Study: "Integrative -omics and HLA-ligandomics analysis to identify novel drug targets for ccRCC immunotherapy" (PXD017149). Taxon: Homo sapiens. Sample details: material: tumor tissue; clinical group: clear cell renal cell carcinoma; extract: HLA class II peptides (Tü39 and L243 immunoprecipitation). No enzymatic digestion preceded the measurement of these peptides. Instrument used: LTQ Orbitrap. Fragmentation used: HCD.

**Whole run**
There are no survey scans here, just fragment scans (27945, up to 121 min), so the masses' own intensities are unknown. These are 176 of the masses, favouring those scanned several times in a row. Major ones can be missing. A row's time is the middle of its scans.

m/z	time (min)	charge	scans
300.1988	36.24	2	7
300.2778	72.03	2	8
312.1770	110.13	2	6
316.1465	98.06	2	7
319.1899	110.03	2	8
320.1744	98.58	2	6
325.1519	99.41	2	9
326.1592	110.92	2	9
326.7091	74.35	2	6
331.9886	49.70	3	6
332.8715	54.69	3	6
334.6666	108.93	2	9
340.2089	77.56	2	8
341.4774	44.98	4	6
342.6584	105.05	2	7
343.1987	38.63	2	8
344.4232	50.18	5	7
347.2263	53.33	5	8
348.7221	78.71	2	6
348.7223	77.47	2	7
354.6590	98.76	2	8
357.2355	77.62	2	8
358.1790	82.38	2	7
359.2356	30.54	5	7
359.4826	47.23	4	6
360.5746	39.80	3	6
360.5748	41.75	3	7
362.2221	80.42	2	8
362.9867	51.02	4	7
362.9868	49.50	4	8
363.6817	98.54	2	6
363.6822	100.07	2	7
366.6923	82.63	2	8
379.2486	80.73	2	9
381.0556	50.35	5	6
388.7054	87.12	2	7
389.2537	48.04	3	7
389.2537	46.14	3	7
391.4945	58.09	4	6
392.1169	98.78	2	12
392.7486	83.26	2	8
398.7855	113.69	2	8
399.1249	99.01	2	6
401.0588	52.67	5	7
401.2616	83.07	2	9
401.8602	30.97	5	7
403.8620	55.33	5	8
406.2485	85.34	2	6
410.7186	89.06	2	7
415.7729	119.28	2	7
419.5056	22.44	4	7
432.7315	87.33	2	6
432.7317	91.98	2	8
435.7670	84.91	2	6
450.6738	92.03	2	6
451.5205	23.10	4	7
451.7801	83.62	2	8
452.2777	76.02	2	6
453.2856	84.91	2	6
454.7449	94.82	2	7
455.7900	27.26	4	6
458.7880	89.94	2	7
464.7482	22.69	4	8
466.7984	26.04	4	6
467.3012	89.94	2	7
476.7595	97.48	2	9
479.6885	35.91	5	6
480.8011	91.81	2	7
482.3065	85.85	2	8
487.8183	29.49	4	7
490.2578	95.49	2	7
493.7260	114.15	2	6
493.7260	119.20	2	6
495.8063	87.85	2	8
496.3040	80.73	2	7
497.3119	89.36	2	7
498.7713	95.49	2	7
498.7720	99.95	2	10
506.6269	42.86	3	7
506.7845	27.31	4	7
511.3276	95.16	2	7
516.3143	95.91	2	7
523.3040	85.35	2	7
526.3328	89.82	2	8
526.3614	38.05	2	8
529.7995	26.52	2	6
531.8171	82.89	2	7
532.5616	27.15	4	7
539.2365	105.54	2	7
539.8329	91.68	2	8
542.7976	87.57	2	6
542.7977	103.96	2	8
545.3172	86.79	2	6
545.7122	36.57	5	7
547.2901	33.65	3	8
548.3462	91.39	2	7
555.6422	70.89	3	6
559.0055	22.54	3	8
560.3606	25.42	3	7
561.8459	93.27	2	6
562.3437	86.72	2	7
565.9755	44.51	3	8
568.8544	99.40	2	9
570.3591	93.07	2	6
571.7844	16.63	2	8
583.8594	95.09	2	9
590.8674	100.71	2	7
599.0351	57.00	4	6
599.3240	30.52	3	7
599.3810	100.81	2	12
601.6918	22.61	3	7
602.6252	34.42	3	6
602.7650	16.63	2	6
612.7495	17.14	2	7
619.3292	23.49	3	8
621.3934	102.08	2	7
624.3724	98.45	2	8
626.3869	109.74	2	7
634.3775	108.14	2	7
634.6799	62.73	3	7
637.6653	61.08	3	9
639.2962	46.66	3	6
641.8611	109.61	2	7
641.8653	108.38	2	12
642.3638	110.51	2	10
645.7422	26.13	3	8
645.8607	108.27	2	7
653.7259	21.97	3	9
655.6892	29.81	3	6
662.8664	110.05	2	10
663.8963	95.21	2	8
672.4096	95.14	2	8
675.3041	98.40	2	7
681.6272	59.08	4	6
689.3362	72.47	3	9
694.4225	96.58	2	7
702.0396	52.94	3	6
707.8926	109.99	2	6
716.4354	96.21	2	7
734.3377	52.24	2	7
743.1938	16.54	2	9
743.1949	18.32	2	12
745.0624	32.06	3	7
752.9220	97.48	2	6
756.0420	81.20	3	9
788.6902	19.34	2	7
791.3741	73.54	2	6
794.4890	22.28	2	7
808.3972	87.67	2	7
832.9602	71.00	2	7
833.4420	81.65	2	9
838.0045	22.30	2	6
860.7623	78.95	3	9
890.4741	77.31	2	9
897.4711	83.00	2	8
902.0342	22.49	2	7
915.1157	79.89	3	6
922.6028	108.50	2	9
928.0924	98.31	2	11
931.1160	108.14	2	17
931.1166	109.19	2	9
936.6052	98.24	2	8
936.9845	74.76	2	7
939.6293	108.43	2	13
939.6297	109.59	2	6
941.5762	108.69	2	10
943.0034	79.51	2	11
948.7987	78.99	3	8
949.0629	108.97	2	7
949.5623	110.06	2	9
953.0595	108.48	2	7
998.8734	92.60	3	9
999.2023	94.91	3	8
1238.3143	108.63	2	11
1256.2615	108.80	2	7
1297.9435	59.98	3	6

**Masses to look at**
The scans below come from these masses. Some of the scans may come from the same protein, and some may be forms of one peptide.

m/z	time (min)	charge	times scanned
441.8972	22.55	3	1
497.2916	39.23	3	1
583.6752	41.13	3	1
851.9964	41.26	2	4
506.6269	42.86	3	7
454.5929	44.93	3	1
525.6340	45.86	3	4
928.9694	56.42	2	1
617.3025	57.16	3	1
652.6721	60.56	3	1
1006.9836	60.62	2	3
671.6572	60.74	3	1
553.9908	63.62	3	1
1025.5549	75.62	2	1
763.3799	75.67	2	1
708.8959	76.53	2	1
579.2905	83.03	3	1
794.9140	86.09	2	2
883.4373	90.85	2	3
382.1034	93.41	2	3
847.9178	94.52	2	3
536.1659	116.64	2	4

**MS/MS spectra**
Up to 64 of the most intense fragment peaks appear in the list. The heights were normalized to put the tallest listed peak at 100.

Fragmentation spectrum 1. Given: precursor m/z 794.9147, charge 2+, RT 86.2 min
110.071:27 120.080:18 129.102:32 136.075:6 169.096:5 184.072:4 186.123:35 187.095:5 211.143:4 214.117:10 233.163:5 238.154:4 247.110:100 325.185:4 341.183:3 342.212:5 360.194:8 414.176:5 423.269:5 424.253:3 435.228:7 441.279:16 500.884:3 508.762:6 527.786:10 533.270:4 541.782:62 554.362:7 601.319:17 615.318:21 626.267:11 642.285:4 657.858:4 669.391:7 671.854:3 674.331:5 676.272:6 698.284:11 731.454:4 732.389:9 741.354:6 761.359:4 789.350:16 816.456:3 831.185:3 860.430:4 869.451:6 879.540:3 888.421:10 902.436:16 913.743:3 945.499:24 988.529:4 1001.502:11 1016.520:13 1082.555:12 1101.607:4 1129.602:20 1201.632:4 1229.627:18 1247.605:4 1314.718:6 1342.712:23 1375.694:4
Sequence: NVKVLDFEHFLPM [very high]
Source protein: Myosin light polypeptide 6 (MYL6, P60660)
Peak labels: 110.071 Imm-H, 120.080 Imm-F, 186.123 a2, 211.143 int(LP), 214.117 b2, 247.110 y2, 325.185 b3-NH3, 342.212 b3, 360.194 y3, 414.176 int(FEH), 423.269 b4-H2O, 424.253 b4-NH3, 441.279 b4, 533.270 b9-NH3 2+, 541.782 b9 2+, 554.362 b5, 615.318 b10 2+, 669.391 b6, 671.854 b11 2+, 816.456 b7, 945.499 b8, 1082.555 b9, 1201.632 a10, 1229.627 b10, 1247.605 y10, 1314.718 a11, 1342.712 b11, 1375.694 y11

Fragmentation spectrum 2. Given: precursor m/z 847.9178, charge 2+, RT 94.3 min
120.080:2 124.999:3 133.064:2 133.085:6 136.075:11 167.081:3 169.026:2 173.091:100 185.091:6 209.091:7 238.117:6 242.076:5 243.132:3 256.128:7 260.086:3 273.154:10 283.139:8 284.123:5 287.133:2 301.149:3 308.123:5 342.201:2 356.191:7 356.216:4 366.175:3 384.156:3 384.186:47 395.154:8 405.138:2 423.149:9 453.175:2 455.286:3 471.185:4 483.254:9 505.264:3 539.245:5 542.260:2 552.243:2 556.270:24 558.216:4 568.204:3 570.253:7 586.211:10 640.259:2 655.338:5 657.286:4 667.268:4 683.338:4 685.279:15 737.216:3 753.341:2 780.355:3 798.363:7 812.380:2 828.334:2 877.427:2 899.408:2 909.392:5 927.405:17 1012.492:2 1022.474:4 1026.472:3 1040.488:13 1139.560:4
Sequence: DSGYYVLELVPSAQPG [very high]
Source protein: von Willebrand factor A domain-containing protein 1 (VWA1, Q6PCB0)
Peak labels: 136.075 Imm-Y, 167.081 int(PS-H2O), 173.091 y2, 185.091 int(PS), 238.117 int(PSA-H2O), 242.076 b3-H2O, 243.132 int(LE), 256.128 int(PSA), 260.086 b3, 283.139 y3-H2O, 284.123 y3-NH3, 287.133 int(SAQ), 301.149 y3, 308.123 int(SGY), 342.201 int(VLE), 356.216 int(LEL), 384.156 int(GYY), 384.186 int(PSAQ), 395.154 a4, 405.138 b4-H2O, 423.149 b4, 455.286 int(VLEL), 471.185 int(SGYY), 505.264 int(YVLE), 539.245 y6-NH3, 556.270 y6, 558.216 a5, 568.204 b5-H2O, 586.211 b5, 655.338 y7, 657.286 a6, 667.268 b6-H2O, 685.279 b6, 780.355 b7-H2O, 798.363 b7, 899.408 a8, 909.392 b8-H2O, 927.405 b8, 1012.492 a9, 1022.474 b9-H2O, 1040.488 b9, 1139.560 b10

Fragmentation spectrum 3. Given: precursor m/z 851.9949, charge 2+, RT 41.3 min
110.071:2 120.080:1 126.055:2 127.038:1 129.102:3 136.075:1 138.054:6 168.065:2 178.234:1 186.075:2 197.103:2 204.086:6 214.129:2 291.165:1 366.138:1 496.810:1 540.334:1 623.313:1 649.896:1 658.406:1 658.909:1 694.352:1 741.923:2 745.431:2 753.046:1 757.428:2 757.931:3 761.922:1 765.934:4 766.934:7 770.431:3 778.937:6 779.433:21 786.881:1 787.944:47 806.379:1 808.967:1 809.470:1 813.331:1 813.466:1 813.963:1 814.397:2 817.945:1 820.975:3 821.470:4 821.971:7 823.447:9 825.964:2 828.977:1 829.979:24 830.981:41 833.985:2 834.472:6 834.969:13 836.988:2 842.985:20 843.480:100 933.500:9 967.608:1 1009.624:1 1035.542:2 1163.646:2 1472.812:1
Sequence: GRIGRLVTRAAFNSGK [high]
Source protein: Glyceraldehyde-3-phosphate dehydrogenase (GAPDH, P04406)
Peak labels: 120.080 Imm-F, 129.102 y1-H2O, 197.103 b2-NH3, 214.129 b2, 291.165 y3, 496.810 b9-NH3 2+, 540.334 b5, 623.313 y6, 649.896 b12 2+, 694.352 y7, 741.923 b14-NH3 2+, 745.431 y14 2+, 770.431 b15-NH3 2+, 778.937 b15 2+, 842.985 precursor-H2O 2+, 843.480 precursor-NH3 2+, 1009.624 b9, 1163.646 y11, 1472.812 y14-NH3

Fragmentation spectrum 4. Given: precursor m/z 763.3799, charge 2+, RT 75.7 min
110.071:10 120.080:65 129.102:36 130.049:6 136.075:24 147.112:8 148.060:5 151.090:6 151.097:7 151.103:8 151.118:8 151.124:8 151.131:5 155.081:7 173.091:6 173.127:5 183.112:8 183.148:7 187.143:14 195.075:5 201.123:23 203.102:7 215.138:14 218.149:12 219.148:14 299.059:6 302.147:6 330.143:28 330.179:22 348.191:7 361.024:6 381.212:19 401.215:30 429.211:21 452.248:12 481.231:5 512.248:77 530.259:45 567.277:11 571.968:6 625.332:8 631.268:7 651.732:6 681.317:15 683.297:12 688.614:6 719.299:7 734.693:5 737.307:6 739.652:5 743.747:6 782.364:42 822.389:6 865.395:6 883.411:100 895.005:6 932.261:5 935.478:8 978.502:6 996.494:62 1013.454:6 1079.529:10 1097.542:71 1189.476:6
Sequence: [Gln->pyro-Glu]-QAFVTLTTNDAYAK [very high]
Source protein: Glycogenin-1 (GYG1, P46976)
Peak labels: 120.080 Imm-F, 129.102 y1-H2O, 136.075 Imm-Y, 147.112 y1, 155.081 a2, 187.143 int(TL-CO), 201.123 y2-NH3, 203.102 int(TT), 215.138 int(TL), 218.149 y2, 302.147 a3, 330.143 b3, 330.179 int(FVT-H2O), 348.191 int(FVT), 381.212 y3, 401.215 a4, 429.211 b4, 452.248 y4, 512.248 b5-H2O, 530.259 b5, 567.277 y5, 625.332 b6-H2O, 681.317 y6, 782.364 y7, 865.395 y8-H2O, 883.411 y8, 996.494 y9, 1079.529 y10-H2O, 1097.542 y10

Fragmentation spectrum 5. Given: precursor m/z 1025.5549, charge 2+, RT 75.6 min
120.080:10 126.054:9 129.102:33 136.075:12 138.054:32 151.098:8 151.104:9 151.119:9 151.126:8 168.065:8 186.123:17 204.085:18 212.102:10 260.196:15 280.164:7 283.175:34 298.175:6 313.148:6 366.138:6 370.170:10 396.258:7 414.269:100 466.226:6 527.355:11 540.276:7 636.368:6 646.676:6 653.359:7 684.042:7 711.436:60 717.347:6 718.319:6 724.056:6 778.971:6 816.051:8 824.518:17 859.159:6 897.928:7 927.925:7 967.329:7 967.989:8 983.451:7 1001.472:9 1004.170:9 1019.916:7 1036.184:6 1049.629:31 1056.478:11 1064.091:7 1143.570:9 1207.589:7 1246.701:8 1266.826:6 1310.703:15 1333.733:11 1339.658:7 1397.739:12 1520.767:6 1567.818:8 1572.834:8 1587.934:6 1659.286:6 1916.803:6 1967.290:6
Sequence: LGPNTGLSGGM[Oxidation]PGALPSLPGKI [high]
Source protein: Mitochondrial import receptor subunit TOM22 homolog (TOMM22, Q9NS69)
Peak labels: 260.196 y2, 280.164 int(LPS-H2O), 283.175 int(PGK), 298.175 int(LPS), 313.148 int(PNT), 370.170 int(GPNT), 396.258 y4-H2O, 414.269 y4, 466.226 b5-NH3, 527.355 y5, 540.276 b6, 653.359 b7, 711.436 y7, 824.518 y8, 983.451 b11-H2O, 1001.472 b11, 1049.629 y11, 1246.701 y14-CH4SO, 1310.703 y14, 1333.733 y15-CH4SO, 1339.658 b15, 1397.739 y15, 1572.834 b18-CH4SO

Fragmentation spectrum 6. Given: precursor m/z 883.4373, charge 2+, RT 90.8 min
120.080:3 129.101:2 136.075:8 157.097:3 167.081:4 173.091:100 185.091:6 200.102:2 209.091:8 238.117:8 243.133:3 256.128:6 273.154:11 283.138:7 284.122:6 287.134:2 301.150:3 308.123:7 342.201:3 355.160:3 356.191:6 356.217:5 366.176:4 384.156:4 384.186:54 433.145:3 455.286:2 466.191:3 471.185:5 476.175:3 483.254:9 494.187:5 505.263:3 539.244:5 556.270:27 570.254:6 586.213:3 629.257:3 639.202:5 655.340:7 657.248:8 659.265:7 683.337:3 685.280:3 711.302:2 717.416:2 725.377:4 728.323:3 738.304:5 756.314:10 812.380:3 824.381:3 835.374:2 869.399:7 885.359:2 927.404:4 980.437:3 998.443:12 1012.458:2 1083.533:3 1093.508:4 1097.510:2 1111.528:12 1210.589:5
Against scan 2, this peptide measures about 71.04 Da heavier. Recurring here: that scan's y2, y3, y6 and y7. Shifted by that mass: scan 2's b4 to 494.187 (b5 here), b5 to 657.248 (b6 here), b6 to 756.314 (b7 here), b7 to 869.399 (b8 here), b8 to 998.443 (b9 here).
Sequence: ADSGYYVLELVPSAQPG [very high]
Source protein: von Willebrand factor A domain-containing protein 1 (VWA1, Q6PCB0)
Peak labels: 136.075 Imm-Y, 157.097 int(PS-CO), 167.081 int(PS-H2O), 173.091 y2, 185.091 int(PS), 200.102 int(AQ), 238.117 int(PSA-H2O), 243.133 int(LE), 256.128 int(PSA), 283.138 y3-H2O, 284.122 y3-NH3, 287.134 int(SAQ), 301.150 y3, 308.123 int(SGY), 342.201 int(VLE), 355.160 y4-NH3, 356.217 int(LEL), 384.156 int(GYY), 384.186 int(PSAQ), 455.286 int(VLEL), 466.191 a5, 471.185 int(SGYY), 476.175 b5-H2O, 494.187 b5, 505.263 int(YVLE), 539.244 y6-NH3, 556.270 y6, 629.257 a6, 655.340 y7, 657.248 b6, 728.323 a7, 738.304 b7-H2O, 756.314 b7, 869.399 b8, 980.437 b9-H2O, 998.443 b9, 1083.533 a10, 1093.508 b10-H2O, 1111.528 b10, 1210.589 b11

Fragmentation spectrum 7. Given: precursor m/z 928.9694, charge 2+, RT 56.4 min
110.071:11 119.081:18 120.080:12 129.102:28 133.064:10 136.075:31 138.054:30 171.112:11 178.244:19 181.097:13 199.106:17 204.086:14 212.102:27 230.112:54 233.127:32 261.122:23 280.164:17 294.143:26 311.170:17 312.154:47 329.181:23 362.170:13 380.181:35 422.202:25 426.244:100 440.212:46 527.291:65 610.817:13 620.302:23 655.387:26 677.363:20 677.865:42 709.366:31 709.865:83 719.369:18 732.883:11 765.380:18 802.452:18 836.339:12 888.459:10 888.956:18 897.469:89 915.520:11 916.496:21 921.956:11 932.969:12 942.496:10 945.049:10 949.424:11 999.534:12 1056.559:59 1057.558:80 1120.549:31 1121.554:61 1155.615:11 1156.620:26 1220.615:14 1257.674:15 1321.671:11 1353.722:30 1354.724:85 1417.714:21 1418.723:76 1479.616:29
Sequence: [Gln->pyro-Glu]-QVTQPTVGM[Oxidation]NFKTPRGP [very high]
Source protein: Small ribosomal subunit protein eS17 (RPS17, P08708)
Peak labels: 120.080 Imm-F, 294.143 b3-H2O, 311.170 int(VTQ-H2O), 312.154 b3, 329.181 int(VTQ), 422.202 b4-H2O, 426.244 y4, 440.212 b4, 527.291 y5, 620.302 b6-H2O, 655.387 y6, 677.363 y13-CH4SO 2+, 709.366 y13 2+, 719.369 b7-H2O, 802.452 y7, 916.496 y8, 999.534 y9-CH4SO, 1056.559 y10-CH4SO, 1120.549 y10, 1155.615 y11-CH4SO, 1353.722 y13-CH4SO, 1417.714 y13

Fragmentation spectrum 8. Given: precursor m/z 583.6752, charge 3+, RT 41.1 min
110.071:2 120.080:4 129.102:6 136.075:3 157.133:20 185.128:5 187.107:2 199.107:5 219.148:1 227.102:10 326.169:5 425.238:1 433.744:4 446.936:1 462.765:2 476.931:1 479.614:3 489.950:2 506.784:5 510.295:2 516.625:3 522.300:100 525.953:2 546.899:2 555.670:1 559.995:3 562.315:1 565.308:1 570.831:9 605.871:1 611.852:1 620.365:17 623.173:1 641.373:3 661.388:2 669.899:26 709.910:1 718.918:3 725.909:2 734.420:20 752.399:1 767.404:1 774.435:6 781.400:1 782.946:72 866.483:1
Sequence: ALPEVVKSQRPLQRQ [very high]
Source protein: Olfactomedin-like protein 2B (OLFML2B, Q68BL8)
Peak labels: 157.133 a2, 185.128 b2, 199.107 int(PE-CO), 227.102 int(PE), 326.169 int(PEV), 425.238 int(PEVV), 489.950 y12 3+, 506.784 y8 2+, 510.295 b5, 522.300 y13 3+, 559.995 y14 3+, 562.315 y9-NH3 2+, 570.831 y9 2+, 611.852 y10-NH3 2+, 620.365 y10 2+, 641.373 y5, 661.388 y11-NH3 2+, 669.899 y11 2+, 725.909 y12-NH3 2+, 734.420 y12 2+, 774.435 y13-NH3 2+, 782.946 y13 2+

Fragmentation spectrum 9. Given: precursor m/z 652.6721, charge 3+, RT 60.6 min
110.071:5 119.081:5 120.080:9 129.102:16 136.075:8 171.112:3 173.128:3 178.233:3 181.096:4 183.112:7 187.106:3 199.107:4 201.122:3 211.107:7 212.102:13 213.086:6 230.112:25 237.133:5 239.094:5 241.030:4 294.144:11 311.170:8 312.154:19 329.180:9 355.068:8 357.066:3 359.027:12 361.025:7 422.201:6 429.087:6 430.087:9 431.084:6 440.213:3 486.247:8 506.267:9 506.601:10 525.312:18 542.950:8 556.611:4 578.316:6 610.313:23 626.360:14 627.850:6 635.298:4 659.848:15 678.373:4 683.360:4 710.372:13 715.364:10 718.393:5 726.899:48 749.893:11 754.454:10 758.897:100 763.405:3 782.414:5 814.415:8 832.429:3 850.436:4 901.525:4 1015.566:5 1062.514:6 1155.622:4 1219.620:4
Against scan 7, the neutral mass is about 99.07 Da heavier. Shared peaks include that scan's b3 and b4. Moved by the same mass: that scan's y4 to 525.312 (y5 here), y5 to 626.360 (y6 here), y6 to 754.454 (y7 here), y7 to 901.525 (y8 here), y8 to 1015.566 (y9 here).
Sequence: [Gln->pyro-Glu]-QVTQPTVGM[Oxidation]NFKTPRGPV [very high]
Source protein: Small ribosomal subunit protein eS17 (RPS17, P08708)
Peak labels: 120.080 Imm-F, 171.112 int(PT-CO), 173.128 int(VT-CO), 181.096 int(PT-H2O), 183.112 a2, 199.107 int(PT), 201.122 int(VT), 211.107 b2, 212.102 int(TQ-H2O), 230.112 int(TQ), 294.144 b3-H2O, 311.170 int(VTQ-H2O), 312.154 b3, 329.180 int(VTQ), 422.201 b4-H2O, 440.213 b4, 525.312 y5, 578.316 y11-CH4SO 2+, 610.313 y11 2+, 626.360 y6, 627.850 y12-CH4SO 2+, 659.848 y12 2+, 678.373 y13-CH4SO 2+, 710.372 y13 2+, 726.899 y14-CH4SO 2+, 749.893 y14-H2O 2+, 754.454 y7, 758.897 y14 2+, 814.415 y15-NH3 2+, 901.525 y8, 1015.566 y9, 1155.622 y11-CH4SO, 1219.620 y11

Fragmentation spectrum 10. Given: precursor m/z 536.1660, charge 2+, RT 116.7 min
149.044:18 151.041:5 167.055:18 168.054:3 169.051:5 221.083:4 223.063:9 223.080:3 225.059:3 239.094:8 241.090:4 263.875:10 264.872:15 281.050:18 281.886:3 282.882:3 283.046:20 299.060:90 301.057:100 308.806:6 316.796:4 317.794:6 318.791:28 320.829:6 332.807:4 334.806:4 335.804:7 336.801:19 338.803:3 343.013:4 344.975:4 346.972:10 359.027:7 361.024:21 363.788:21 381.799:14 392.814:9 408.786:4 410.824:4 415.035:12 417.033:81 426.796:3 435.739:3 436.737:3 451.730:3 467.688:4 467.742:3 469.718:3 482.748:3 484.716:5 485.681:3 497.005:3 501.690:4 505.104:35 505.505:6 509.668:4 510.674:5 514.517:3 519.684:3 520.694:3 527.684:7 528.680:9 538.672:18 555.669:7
Sequence: unassigned

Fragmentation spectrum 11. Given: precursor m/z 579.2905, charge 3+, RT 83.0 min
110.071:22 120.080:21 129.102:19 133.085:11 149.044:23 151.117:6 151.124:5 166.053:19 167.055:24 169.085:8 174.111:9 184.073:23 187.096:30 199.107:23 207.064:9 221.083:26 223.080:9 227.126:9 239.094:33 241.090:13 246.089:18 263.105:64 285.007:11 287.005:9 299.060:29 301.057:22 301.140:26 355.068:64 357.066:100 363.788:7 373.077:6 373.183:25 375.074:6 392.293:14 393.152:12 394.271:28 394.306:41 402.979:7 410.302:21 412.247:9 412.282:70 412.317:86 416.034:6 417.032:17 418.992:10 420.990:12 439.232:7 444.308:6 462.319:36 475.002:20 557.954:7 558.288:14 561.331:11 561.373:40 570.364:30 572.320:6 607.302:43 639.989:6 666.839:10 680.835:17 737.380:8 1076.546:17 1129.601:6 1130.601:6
Sequence: MNVKVLDFEHFLPM[Oxidation] [very high]
Source protein: Myosin light polypeptide 6 (MYL6, P60660)
Peak labels: 110.071 Imm-H, 120.080 Imm-F, 166.053 y1, 199.107 y2-CH4SO, 246.089 b2, 263.105 y2, 557.954 precursor-CH4SO 3+, 572.320 b5, 607.302 b10 2+, 680.835 b11 2+, 737.380 b12 2+, 1076.546 b9

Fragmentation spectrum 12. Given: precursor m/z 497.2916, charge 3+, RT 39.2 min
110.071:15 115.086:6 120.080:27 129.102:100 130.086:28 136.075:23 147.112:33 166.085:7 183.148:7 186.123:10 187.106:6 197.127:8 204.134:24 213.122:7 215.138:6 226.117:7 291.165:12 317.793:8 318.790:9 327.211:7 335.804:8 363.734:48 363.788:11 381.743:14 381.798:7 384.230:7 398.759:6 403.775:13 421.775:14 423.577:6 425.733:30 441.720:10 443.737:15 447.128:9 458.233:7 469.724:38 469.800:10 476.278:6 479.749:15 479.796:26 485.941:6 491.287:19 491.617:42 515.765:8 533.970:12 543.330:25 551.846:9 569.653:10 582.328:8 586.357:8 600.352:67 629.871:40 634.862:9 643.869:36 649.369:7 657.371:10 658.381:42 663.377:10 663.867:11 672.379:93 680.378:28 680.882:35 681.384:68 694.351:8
Relative to scan 3, the neutral mass is about 213.12 Da lighter. Shared peaks include that scan's y3 and y7. Moved by the same mass, divided by the ion's charge: that scan's b5 to 327.211 (b3 here), b12 2+ to 543.330 (b10 2+ here), b15 2+ to 672.379 (b13 2+ here).
Sequence: IGRLVTRAAFNSGK [very high]
Source protein: Glyceraldehyde-3-phosphate dehydrogenase (GAPDH, P04406)
Peak labels: 120.080 Imm-F, 129.102 y1-H2O, 130.086 y1-NH3, 147.112 y1, 186.123 y2-H2O, 187.106 y2-NH3, 204.134 y2, 291.165 y3, 327.211 b3, 398.759 b7 2+, 425.733 y8 2+, 469.800 b9 2+, 491.287 precursor-H2O 3+, 491.617 precursor-NH3 3+, 543.330 b10 2+, 582.328 y11 2+, 600.352 b11 2+, 634.862 b12-H2O 2+, 643.869 b12 2+, 663.377 b13-H2O 2+, 663.867 b13-NH3 2+, 672.379 b13 2+, 680.378 y13-NH3 2+, 680.882 y13-NH3 2+ iso1, 694.351 y7

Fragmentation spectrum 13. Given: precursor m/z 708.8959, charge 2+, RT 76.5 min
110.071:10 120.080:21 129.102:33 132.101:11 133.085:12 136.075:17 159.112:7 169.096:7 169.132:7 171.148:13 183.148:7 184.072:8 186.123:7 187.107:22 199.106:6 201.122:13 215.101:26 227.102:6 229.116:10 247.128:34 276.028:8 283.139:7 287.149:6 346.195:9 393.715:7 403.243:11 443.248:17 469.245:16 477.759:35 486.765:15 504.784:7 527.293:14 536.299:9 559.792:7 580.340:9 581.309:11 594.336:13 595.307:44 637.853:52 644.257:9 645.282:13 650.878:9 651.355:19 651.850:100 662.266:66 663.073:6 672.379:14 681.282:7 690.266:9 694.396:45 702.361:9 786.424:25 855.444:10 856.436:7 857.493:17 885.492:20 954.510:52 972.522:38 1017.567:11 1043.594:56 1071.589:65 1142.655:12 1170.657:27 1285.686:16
Sequence: FRVPTANVSVVDL [very high]
Source protein: Glyceraldehyde-3-phosphate dehydrogenase (GAPDH, P04406)
Peak labels: 120.080 Imm-F, 132.101 y1, 229.116 y2-H2O, 247.128 y2, 287.149 b2-NH3, 346.195 y3, 393.715 b7 2+, 403.243 b3, 443.248 b8 2+, 477.759 b9-H2O 2+, 486.765 b9 2+, 527.293 b10-H2O 2+, 536.299 b10 2+, 672.379 b6, 786.424 b7, 857.493 a8, 885.492 b8, 954.510 b9-H2O, 972.522 b9, 1043.594 a10, 1071.589 b10, 1142.655 a11, 1170.657 b11, 1285.686 b12

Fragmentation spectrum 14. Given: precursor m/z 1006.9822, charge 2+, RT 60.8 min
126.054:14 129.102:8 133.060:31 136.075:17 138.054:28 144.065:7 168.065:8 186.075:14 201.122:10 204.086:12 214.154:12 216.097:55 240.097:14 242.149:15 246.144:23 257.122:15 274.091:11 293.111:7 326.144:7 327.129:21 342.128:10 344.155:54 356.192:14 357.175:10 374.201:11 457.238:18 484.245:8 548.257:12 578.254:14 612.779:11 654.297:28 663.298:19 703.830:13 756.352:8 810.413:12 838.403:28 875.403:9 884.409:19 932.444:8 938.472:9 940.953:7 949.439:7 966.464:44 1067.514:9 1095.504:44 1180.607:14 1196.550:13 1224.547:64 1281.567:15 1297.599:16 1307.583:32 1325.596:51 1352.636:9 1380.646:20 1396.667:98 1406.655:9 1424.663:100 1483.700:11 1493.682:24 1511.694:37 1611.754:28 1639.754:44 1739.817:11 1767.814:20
Sequence: YEERFLQEETVSQQIN [very high]
Source protein: Olfactomedin-like protein 2B (OLFML2B, Q68BL8)
Peak labels: 133.060 y1, 136.075 Imm-Y, 201.122 int(TV), 214.154 int(LQ-CO), 216.097 int(SQ), 242.149 int(LQ), 246.144 y2, 257.122 int(QQ), 293.111 b2, 326.144 int(SQQ-H2O), 344.155 int(SQQ), 356.192 y3-H2O, 357.175 y3-NH3, 374.201 y3, 457.238 int(SQQI), 548.257 b8 2+, 578.254 b4, 612.779 b9 2+, 654.297 b10-H2O 2+, 663.298 b10 2+, 703.830 b11-H2O 2+, 756.352 b12 2+, 810.413 a6, 838.403 b6, 875.403 b14-H2O 2+, 884.409 b14 2+, 932.444 b15-NH3 2+, 938.472 a7, 940.953 b15 2+, 949.439 b7-NH3, 966.464 b7, 1067.514 a8, 1095.504 b8, 1196.550 a9, 1224.547 b9, 1297.599 a10, 1307.583 b10-H2O, 1325.596 b10, 1396.667 a11, 1406.655 b11-H2O, 1424.663 b11, 1483.700 a12, 1493.682 b12-H2O, 1511.694 b12, 1611.754 a13, 1639.754 b13, 1739.817 a14, 1767.814 b14

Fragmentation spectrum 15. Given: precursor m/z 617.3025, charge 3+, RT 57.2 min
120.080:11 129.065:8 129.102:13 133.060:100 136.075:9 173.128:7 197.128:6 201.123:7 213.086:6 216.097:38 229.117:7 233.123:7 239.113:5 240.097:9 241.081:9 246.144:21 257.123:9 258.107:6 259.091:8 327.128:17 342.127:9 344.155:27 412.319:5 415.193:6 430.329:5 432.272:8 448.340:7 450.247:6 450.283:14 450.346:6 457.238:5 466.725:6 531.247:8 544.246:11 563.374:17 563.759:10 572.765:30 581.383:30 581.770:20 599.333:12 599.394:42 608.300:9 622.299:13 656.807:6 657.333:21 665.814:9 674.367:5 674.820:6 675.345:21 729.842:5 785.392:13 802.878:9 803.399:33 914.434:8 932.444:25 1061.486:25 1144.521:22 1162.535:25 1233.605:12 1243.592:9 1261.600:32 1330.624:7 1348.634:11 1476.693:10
Relative to scan 14, the neutral mass is about 163.06 Da lighter. The peaks in common include scan 14's y1 and y2. Moved by the same mass, divided by the ion's charge: that scan's b4 to 415.193 (b3 here), b6 to 675.345 (b5 here), b7 to 803.399 (b6 here), b8 to 932.444 (b7 here), b8 2+ to 466.725 (b7 2+ here).
Sequence: EERFLQEETVSQQIN [very high]
Source protein: Olfactomedin-like protein 2B (OLFML2B, Q68BL8)
Peak labels: 120.080 Imm-F, 133.060 y1, 173.128 int(TV-CO), 201.123 int(TV), 216.097 int(SQ), 229.117 y2-NH3, 240.097 int(QE-H2O), 241.081 b2-H2O, 246.144 y2, 257.123 int(QQ), 258.107 int(QE), 259.091 b2, 344.155 int(SQQ), 415.193 b3, 457.238 int(SQQI), 466.725 b7 2+, 531.247 b8 2+, 544.246 b4-H2O, 572.765 b9-H2O 2+, 581.770 b9 2+, 622.299 b10-H2O 2+, 657.333 b5-H2O, 665.814 b11-H2O 2+, 674.820 b11 2+, 675.345 b5, 729.842 b12-H2O 2+, 785.392 b6-H2O, 802.878 b13 2+, 803.399 b6, 914.434 b7-H2O, 932.444 b7, 1061.486 b8, 1144.521 b9-H2O, 1162.535 b9, 1233.605 a10, 1243.592 b10-H2O, 1261.600 b10, 1330.624 b11-H2O, 1348.634 b11, 1476.693 b12

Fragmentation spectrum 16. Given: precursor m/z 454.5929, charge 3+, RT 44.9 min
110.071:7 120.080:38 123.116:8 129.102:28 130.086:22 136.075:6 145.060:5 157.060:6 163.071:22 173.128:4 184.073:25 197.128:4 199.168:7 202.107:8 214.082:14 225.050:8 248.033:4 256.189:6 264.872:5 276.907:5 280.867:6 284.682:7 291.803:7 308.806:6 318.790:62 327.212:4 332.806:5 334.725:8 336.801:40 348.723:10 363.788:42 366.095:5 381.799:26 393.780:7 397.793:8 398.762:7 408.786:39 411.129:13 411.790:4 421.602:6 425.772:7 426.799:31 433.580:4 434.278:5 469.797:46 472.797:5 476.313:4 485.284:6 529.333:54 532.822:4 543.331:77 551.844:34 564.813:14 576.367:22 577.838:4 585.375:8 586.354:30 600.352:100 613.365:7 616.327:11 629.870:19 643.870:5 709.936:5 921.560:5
Compared with scan 12, this peptide measures about 128.10 Da lighter. The peaks in common include scan 12's b3, b7 2+, b9 2+, b10 2+, b11 2+ and b12 2+. Shifted by that mass: that scan's y3 to 163.071 (y2 here).
Sequence: IGRLVTRAAFNSG [very high]
Source protein: Glyceraldehyde-3-phosphate dehydrogenase (GAPDH, P04406)
Peak labels: 120.080 Imm-F, 145.060 y2-H2O, 163.071 y2, 327.212 b3, 398.762 b7 2+, 434.278 b8 2+, 469.797 b9 2+, 543.331 b10 2+, 600.352 b11 2+, 616.327 y12-NH3 2+, 643.870 b12 2+, 921.560 b9-NH3

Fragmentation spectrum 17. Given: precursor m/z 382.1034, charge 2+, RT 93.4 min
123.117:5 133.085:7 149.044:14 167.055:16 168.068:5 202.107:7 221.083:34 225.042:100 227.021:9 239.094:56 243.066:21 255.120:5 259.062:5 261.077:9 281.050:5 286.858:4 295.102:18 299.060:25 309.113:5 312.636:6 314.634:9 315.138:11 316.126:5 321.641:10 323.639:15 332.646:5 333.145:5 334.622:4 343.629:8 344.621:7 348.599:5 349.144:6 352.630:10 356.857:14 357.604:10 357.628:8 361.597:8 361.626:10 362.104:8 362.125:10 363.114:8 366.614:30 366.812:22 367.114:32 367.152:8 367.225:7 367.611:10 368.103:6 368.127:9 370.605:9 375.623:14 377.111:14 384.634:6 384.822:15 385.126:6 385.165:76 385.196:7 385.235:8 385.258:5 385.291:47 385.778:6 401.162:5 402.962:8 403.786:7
Sequence: none found

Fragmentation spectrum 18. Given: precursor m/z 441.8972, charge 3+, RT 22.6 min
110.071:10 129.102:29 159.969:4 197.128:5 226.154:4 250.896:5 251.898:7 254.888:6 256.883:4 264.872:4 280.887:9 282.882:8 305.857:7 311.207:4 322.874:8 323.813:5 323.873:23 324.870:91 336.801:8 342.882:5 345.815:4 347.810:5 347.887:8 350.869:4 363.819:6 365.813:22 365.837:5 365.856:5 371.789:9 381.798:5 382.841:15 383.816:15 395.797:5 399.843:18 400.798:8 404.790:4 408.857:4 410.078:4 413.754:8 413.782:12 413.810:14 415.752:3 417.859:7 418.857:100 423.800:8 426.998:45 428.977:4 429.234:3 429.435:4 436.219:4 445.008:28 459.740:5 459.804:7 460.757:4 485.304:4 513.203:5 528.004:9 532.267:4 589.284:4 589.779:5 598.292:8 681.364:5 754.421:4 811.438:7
Sequence: unassigned

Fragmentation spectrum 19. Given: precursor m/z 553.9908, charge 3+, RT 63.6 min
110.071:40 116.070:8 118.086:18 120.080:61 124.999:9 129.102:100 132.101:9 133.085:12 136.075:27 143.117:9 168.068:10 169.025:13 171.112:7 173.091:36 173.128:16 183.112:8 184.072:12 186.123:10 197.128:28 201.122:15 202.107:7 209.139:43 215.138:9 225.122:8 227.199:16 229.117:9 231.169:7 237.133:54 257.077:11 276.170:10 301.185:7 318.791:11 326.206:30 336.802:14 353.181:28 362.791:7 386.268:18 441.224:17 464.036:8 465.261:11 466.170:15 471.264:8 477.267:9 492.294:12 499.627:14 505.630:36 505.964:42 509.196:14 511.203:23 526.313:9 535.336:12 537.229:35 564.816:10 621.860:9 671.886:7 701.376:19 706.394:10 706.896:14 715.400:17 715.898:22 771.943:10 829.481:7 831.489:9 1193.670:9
Sequence: HVGFIFKNGKITSIV [very high]
Source protein: Syntenin-1 (SDCBP, O00560)
Peak labels: 110.071 Imm-H, 118.086 y1, 120.080 Imm-F, 209.139 a2, 231.169 y2, 237.133 b2, 441.224 b4, 564.816 b10 2+, 671.886 b12 2+, 701.376 b6, 706.394 b13-H2O 2+, 706.896 b13-NH3 2+, 715.400 b13 2+, 715.898 b13 2+ iso1, 771.943 b14 2+, 829.481 b7, 831.489 y8

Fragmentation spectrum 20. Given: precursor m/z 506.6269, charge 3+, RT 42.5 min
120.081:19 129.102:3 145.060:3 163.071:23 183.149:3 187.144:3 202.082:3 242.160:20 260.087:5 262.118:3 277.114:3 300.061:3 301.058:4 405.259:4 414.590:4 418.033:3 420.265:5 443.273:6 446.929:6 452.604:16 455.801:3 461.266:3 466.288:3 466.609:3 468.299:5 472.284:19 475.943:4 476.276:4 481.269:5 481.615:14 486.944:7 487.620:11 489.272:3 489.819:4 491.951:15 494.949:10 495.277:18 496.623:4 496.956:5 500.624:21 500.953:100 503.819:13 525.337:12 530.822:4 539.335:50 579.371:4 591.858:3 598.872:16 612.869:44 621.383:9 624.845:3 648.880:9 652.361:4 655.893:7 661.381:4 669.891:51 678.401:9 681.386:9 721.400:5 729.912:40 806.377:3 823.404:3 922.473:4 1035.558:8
Relative to scan 16, the neutral mass is about 156.10 Da heavier. Recurring here: that scan's y2. Moved by the same mass, divided by the ion's charge: scan 16's b10 2+ to 621.383 (b11 2+ here), b11 2+ to 678.401 (b12 2+ here).
Sequence: RIGRLVTRAAFNSG [very high]
Source protein: Glyceraldehyde-3-phosphate dehydrogenase (GAPDH, P04406)
Peak labels: 120.081 Imm-F, 145.060 y2-H2O, 163.071 y2, 202.082 int(NS), 242.160 b4 2+, 260.087 y3-NH3, 262.118 int(FN), 277.114 y3, 466.288 b4-NH3, 468.299 b8-NH3 2+, 500.624 precursor-H2O 3+, 500.953 precursor-NH3 3+, 503.819 b9-NH3 2+, 539.335 b10-NH3 2+, 579.371 b5-NH3, 612.869 b11-NH3 2+, 621.383 b11 2+, 624.845 y12 2+, 669.891 b12-NH3 2+, 678.401 b12 2+, 681.386 y13 2+, 806.377 y8-NH3, 823.404 y8, 922.473 y9, 1035.558 y10

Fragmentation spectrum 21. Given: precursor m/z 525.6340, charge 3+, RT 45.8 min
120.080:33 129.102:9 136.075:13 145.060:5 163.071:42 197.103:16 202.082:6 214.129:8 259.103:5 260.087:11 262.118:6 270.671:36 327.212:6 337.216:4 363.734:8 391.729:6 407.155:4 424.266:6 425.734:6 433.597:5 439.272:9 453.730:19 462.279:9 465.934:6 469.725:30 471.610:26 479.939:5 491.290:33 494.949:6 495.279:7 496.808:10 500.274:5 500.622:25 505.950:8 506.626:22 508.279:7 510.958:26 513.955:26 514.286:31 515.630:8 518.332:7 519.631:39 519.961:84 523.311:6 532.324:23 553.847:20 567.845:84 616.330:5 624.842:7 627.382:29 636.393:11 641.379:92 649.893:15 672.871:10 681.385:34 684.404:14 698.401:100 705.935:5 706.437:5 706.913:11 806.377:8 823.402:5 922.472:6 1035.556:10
Compared with scan 20, this peptide measures about 57.02 Da heavier. Shared peaks include that scan's y2, y8, y9, y10, y12 2+ and y13 2+. Shifted by that mass, divided by the ion's charge: scan 20's b4 2+ to 270.671 (b5 2+ here), b11 2+ to 649.893 (b12 2+ here), b12 2+ to 706.913 (b13 2+ here).
Sequence: GRIGRLVTRAAFNSG [very high]
Source protein: Glyceraldehyde-3-phosphate dehydrogenase (GAPDH, P04406)
Peak labels: 120.080 Imm-F, 145.060 y2-H2O, 163.071 y2, 197.103 b2-NH3, 202.082 int(NS), 214.129 b2, 259.103 y3-H2O, 260.087 y3-NH3, 262.118 int(FN), 270.671 b5 2+, 327.212 b3, 407.155 y4-NH3, 496.808 b9-NH3 2+, 506.626 y14 3+, 519.631 precursor-H2O 3+, 519.961 precursor-NH3 3+, 523.311 b5-NH3, 532.324 b10-NH3 2+, 567.845 b11-NH3 2+, 616.330 y12-NH3 2+, 624.842 y12 2+, 636.393 b6-NH3, 641.379 b12-NH3 2+, 649.893 b12 2+, 672.871 y13-NH3 2+, 681.385 y13 2+, 698.401 b13-NH3 2+, 706.913 b13 2+, 806.377 y8-NH3, 823.402 y8, 922.472 y9, 1035.556 y10

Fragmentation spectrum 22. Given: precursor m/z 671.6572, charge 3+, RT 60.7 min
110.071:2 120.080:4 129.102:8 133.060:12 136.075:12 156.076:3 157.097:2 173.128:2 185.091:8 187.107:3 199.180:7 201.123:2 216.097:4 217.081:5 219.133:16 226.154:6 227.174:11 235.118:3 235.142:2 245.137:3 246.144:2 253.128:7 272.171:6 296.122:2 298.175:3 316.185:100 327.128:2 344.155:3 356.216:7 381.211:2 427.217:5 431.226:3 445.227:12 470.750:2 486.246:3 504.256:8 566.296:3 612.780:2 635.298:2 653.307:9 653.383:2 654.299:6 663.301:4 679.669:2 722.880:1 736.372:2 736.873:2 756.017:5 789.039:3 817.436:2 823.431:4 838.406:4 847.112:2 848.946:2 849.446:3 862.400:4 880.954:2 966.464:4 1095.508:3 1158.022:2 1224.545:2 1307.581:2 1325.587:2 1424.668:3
Same neutral mass as scan 14, at another charge and at about the same time. Shared peaks include scan 14's b8, b9, b9 2+, b10, b10 2+, b11, y1 and y2.
Sequence: YEERFLQEETVSQQIN [very high]
Source protein: Olfactomedin-like protein 2B (OLFML2B, Q68BL8)
Peak labels: 120.080 Imm-F, 133.060 y1, 136.075 Imm-Y, 246.144 y2, 612.780 b9 2+, 654.299 b10-H2O 2+, 663.301 b10 2+, 838.406 b6, 966.464 b7, 1095.508 b8, 1224.545 b9, 1307.581 b10-H2O, 1325.587 b10, 1424.668 b11

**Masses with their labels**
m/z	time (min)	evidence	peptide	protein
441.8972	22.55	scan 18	unlabelled	-
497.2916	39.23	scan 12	IGRLVTRAAFNSGK	GAPDH
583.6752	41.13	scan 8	ALPEVVKSQRPLQRQ	OLFML2B
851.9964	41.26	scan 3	GRIGRLVTRAAFNSGK	GAPDH
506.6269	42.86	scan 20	RIGRLVTRAAFNSG	GAPDH
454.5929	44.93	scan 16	IGRLVTRAAFNSG	GAPDH
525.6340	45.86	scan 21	GRIGRLVTRAAFNSG	GAPDH
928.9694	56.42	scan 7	[Gln->pyro-Glu]-QVTQPTVGM[Oxidation]NFKTPRGP	RPS17
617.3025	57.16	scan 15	EERFLQEETVSQQIN	OLFML2B
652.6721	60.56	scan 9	[Gln->pyro-Glu]-QVTQPTVGM[Oxidation]NFKTPRGPV	RPS17
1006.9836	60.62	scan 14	YEERFLQEETVSQQIN	OLFML2B
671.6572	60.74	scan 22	YEERFLQEETVSQQIN	OLFML2B
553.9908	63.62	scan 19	HVGFIFKNGKITSIV	SDCBP
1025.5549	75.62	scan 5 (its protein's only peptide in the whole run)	LGPNTGLSGGM[Oxidation]PGALPSLPGKI	TOMM22 (rests on one peptide)
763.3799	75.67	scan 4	[Gln->pyro-Glu]-QAFVTLTTNDAYAK	GYG1
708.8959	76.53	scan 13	FRVPTANVSVVDL	GAPDH
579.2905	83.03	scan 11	MNVKVLDFEHFLPM[Oxidation]	MYL6
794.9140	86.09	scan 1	NVKVLDFEHFLPM	MYL6
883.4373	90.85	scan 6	ADSGYYVLELVPSAQPG	VWA1
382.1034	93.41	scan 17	unlabelled	-
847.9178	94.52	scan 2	DSGYYVLELVPSAQPG	VWA1
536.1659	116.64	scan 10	unlabelled	-

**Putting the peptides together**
- Scans 1 and 11: 2 peptides of Myosin light polypeptide 6 (MYL6, P60660). These scans cover residues 60-73 of its 151 residues.
- Scans 2 and 6: 2 peptides of von Willebrand factor A domain-containing protein 1 (VWA1, Q6PCB0). These scans cover residues 238-254 of its 445 residues.
- Scans 3, 12, 13, 16, 20 and 21: 6 peptides of Glyceraldehyde-3-phosphate dehydrogenase (GAPDH, P04406). These scans cover residues 12-27 and 233-245 of its 335 residues.
- Scans 7 and 9: 2 peptides of Small ribosomal subunit protein eS17 (RPS17, P08708). These scans cover residues 118-135 of its 135 residues.
- Scans 8, 14, 15 and 22: 3 peptides of Olfactomedin-like protein 2B (OLFML2B, Q68BL8). These scans cover residues 242-257 and 268-282 of its 750 residues.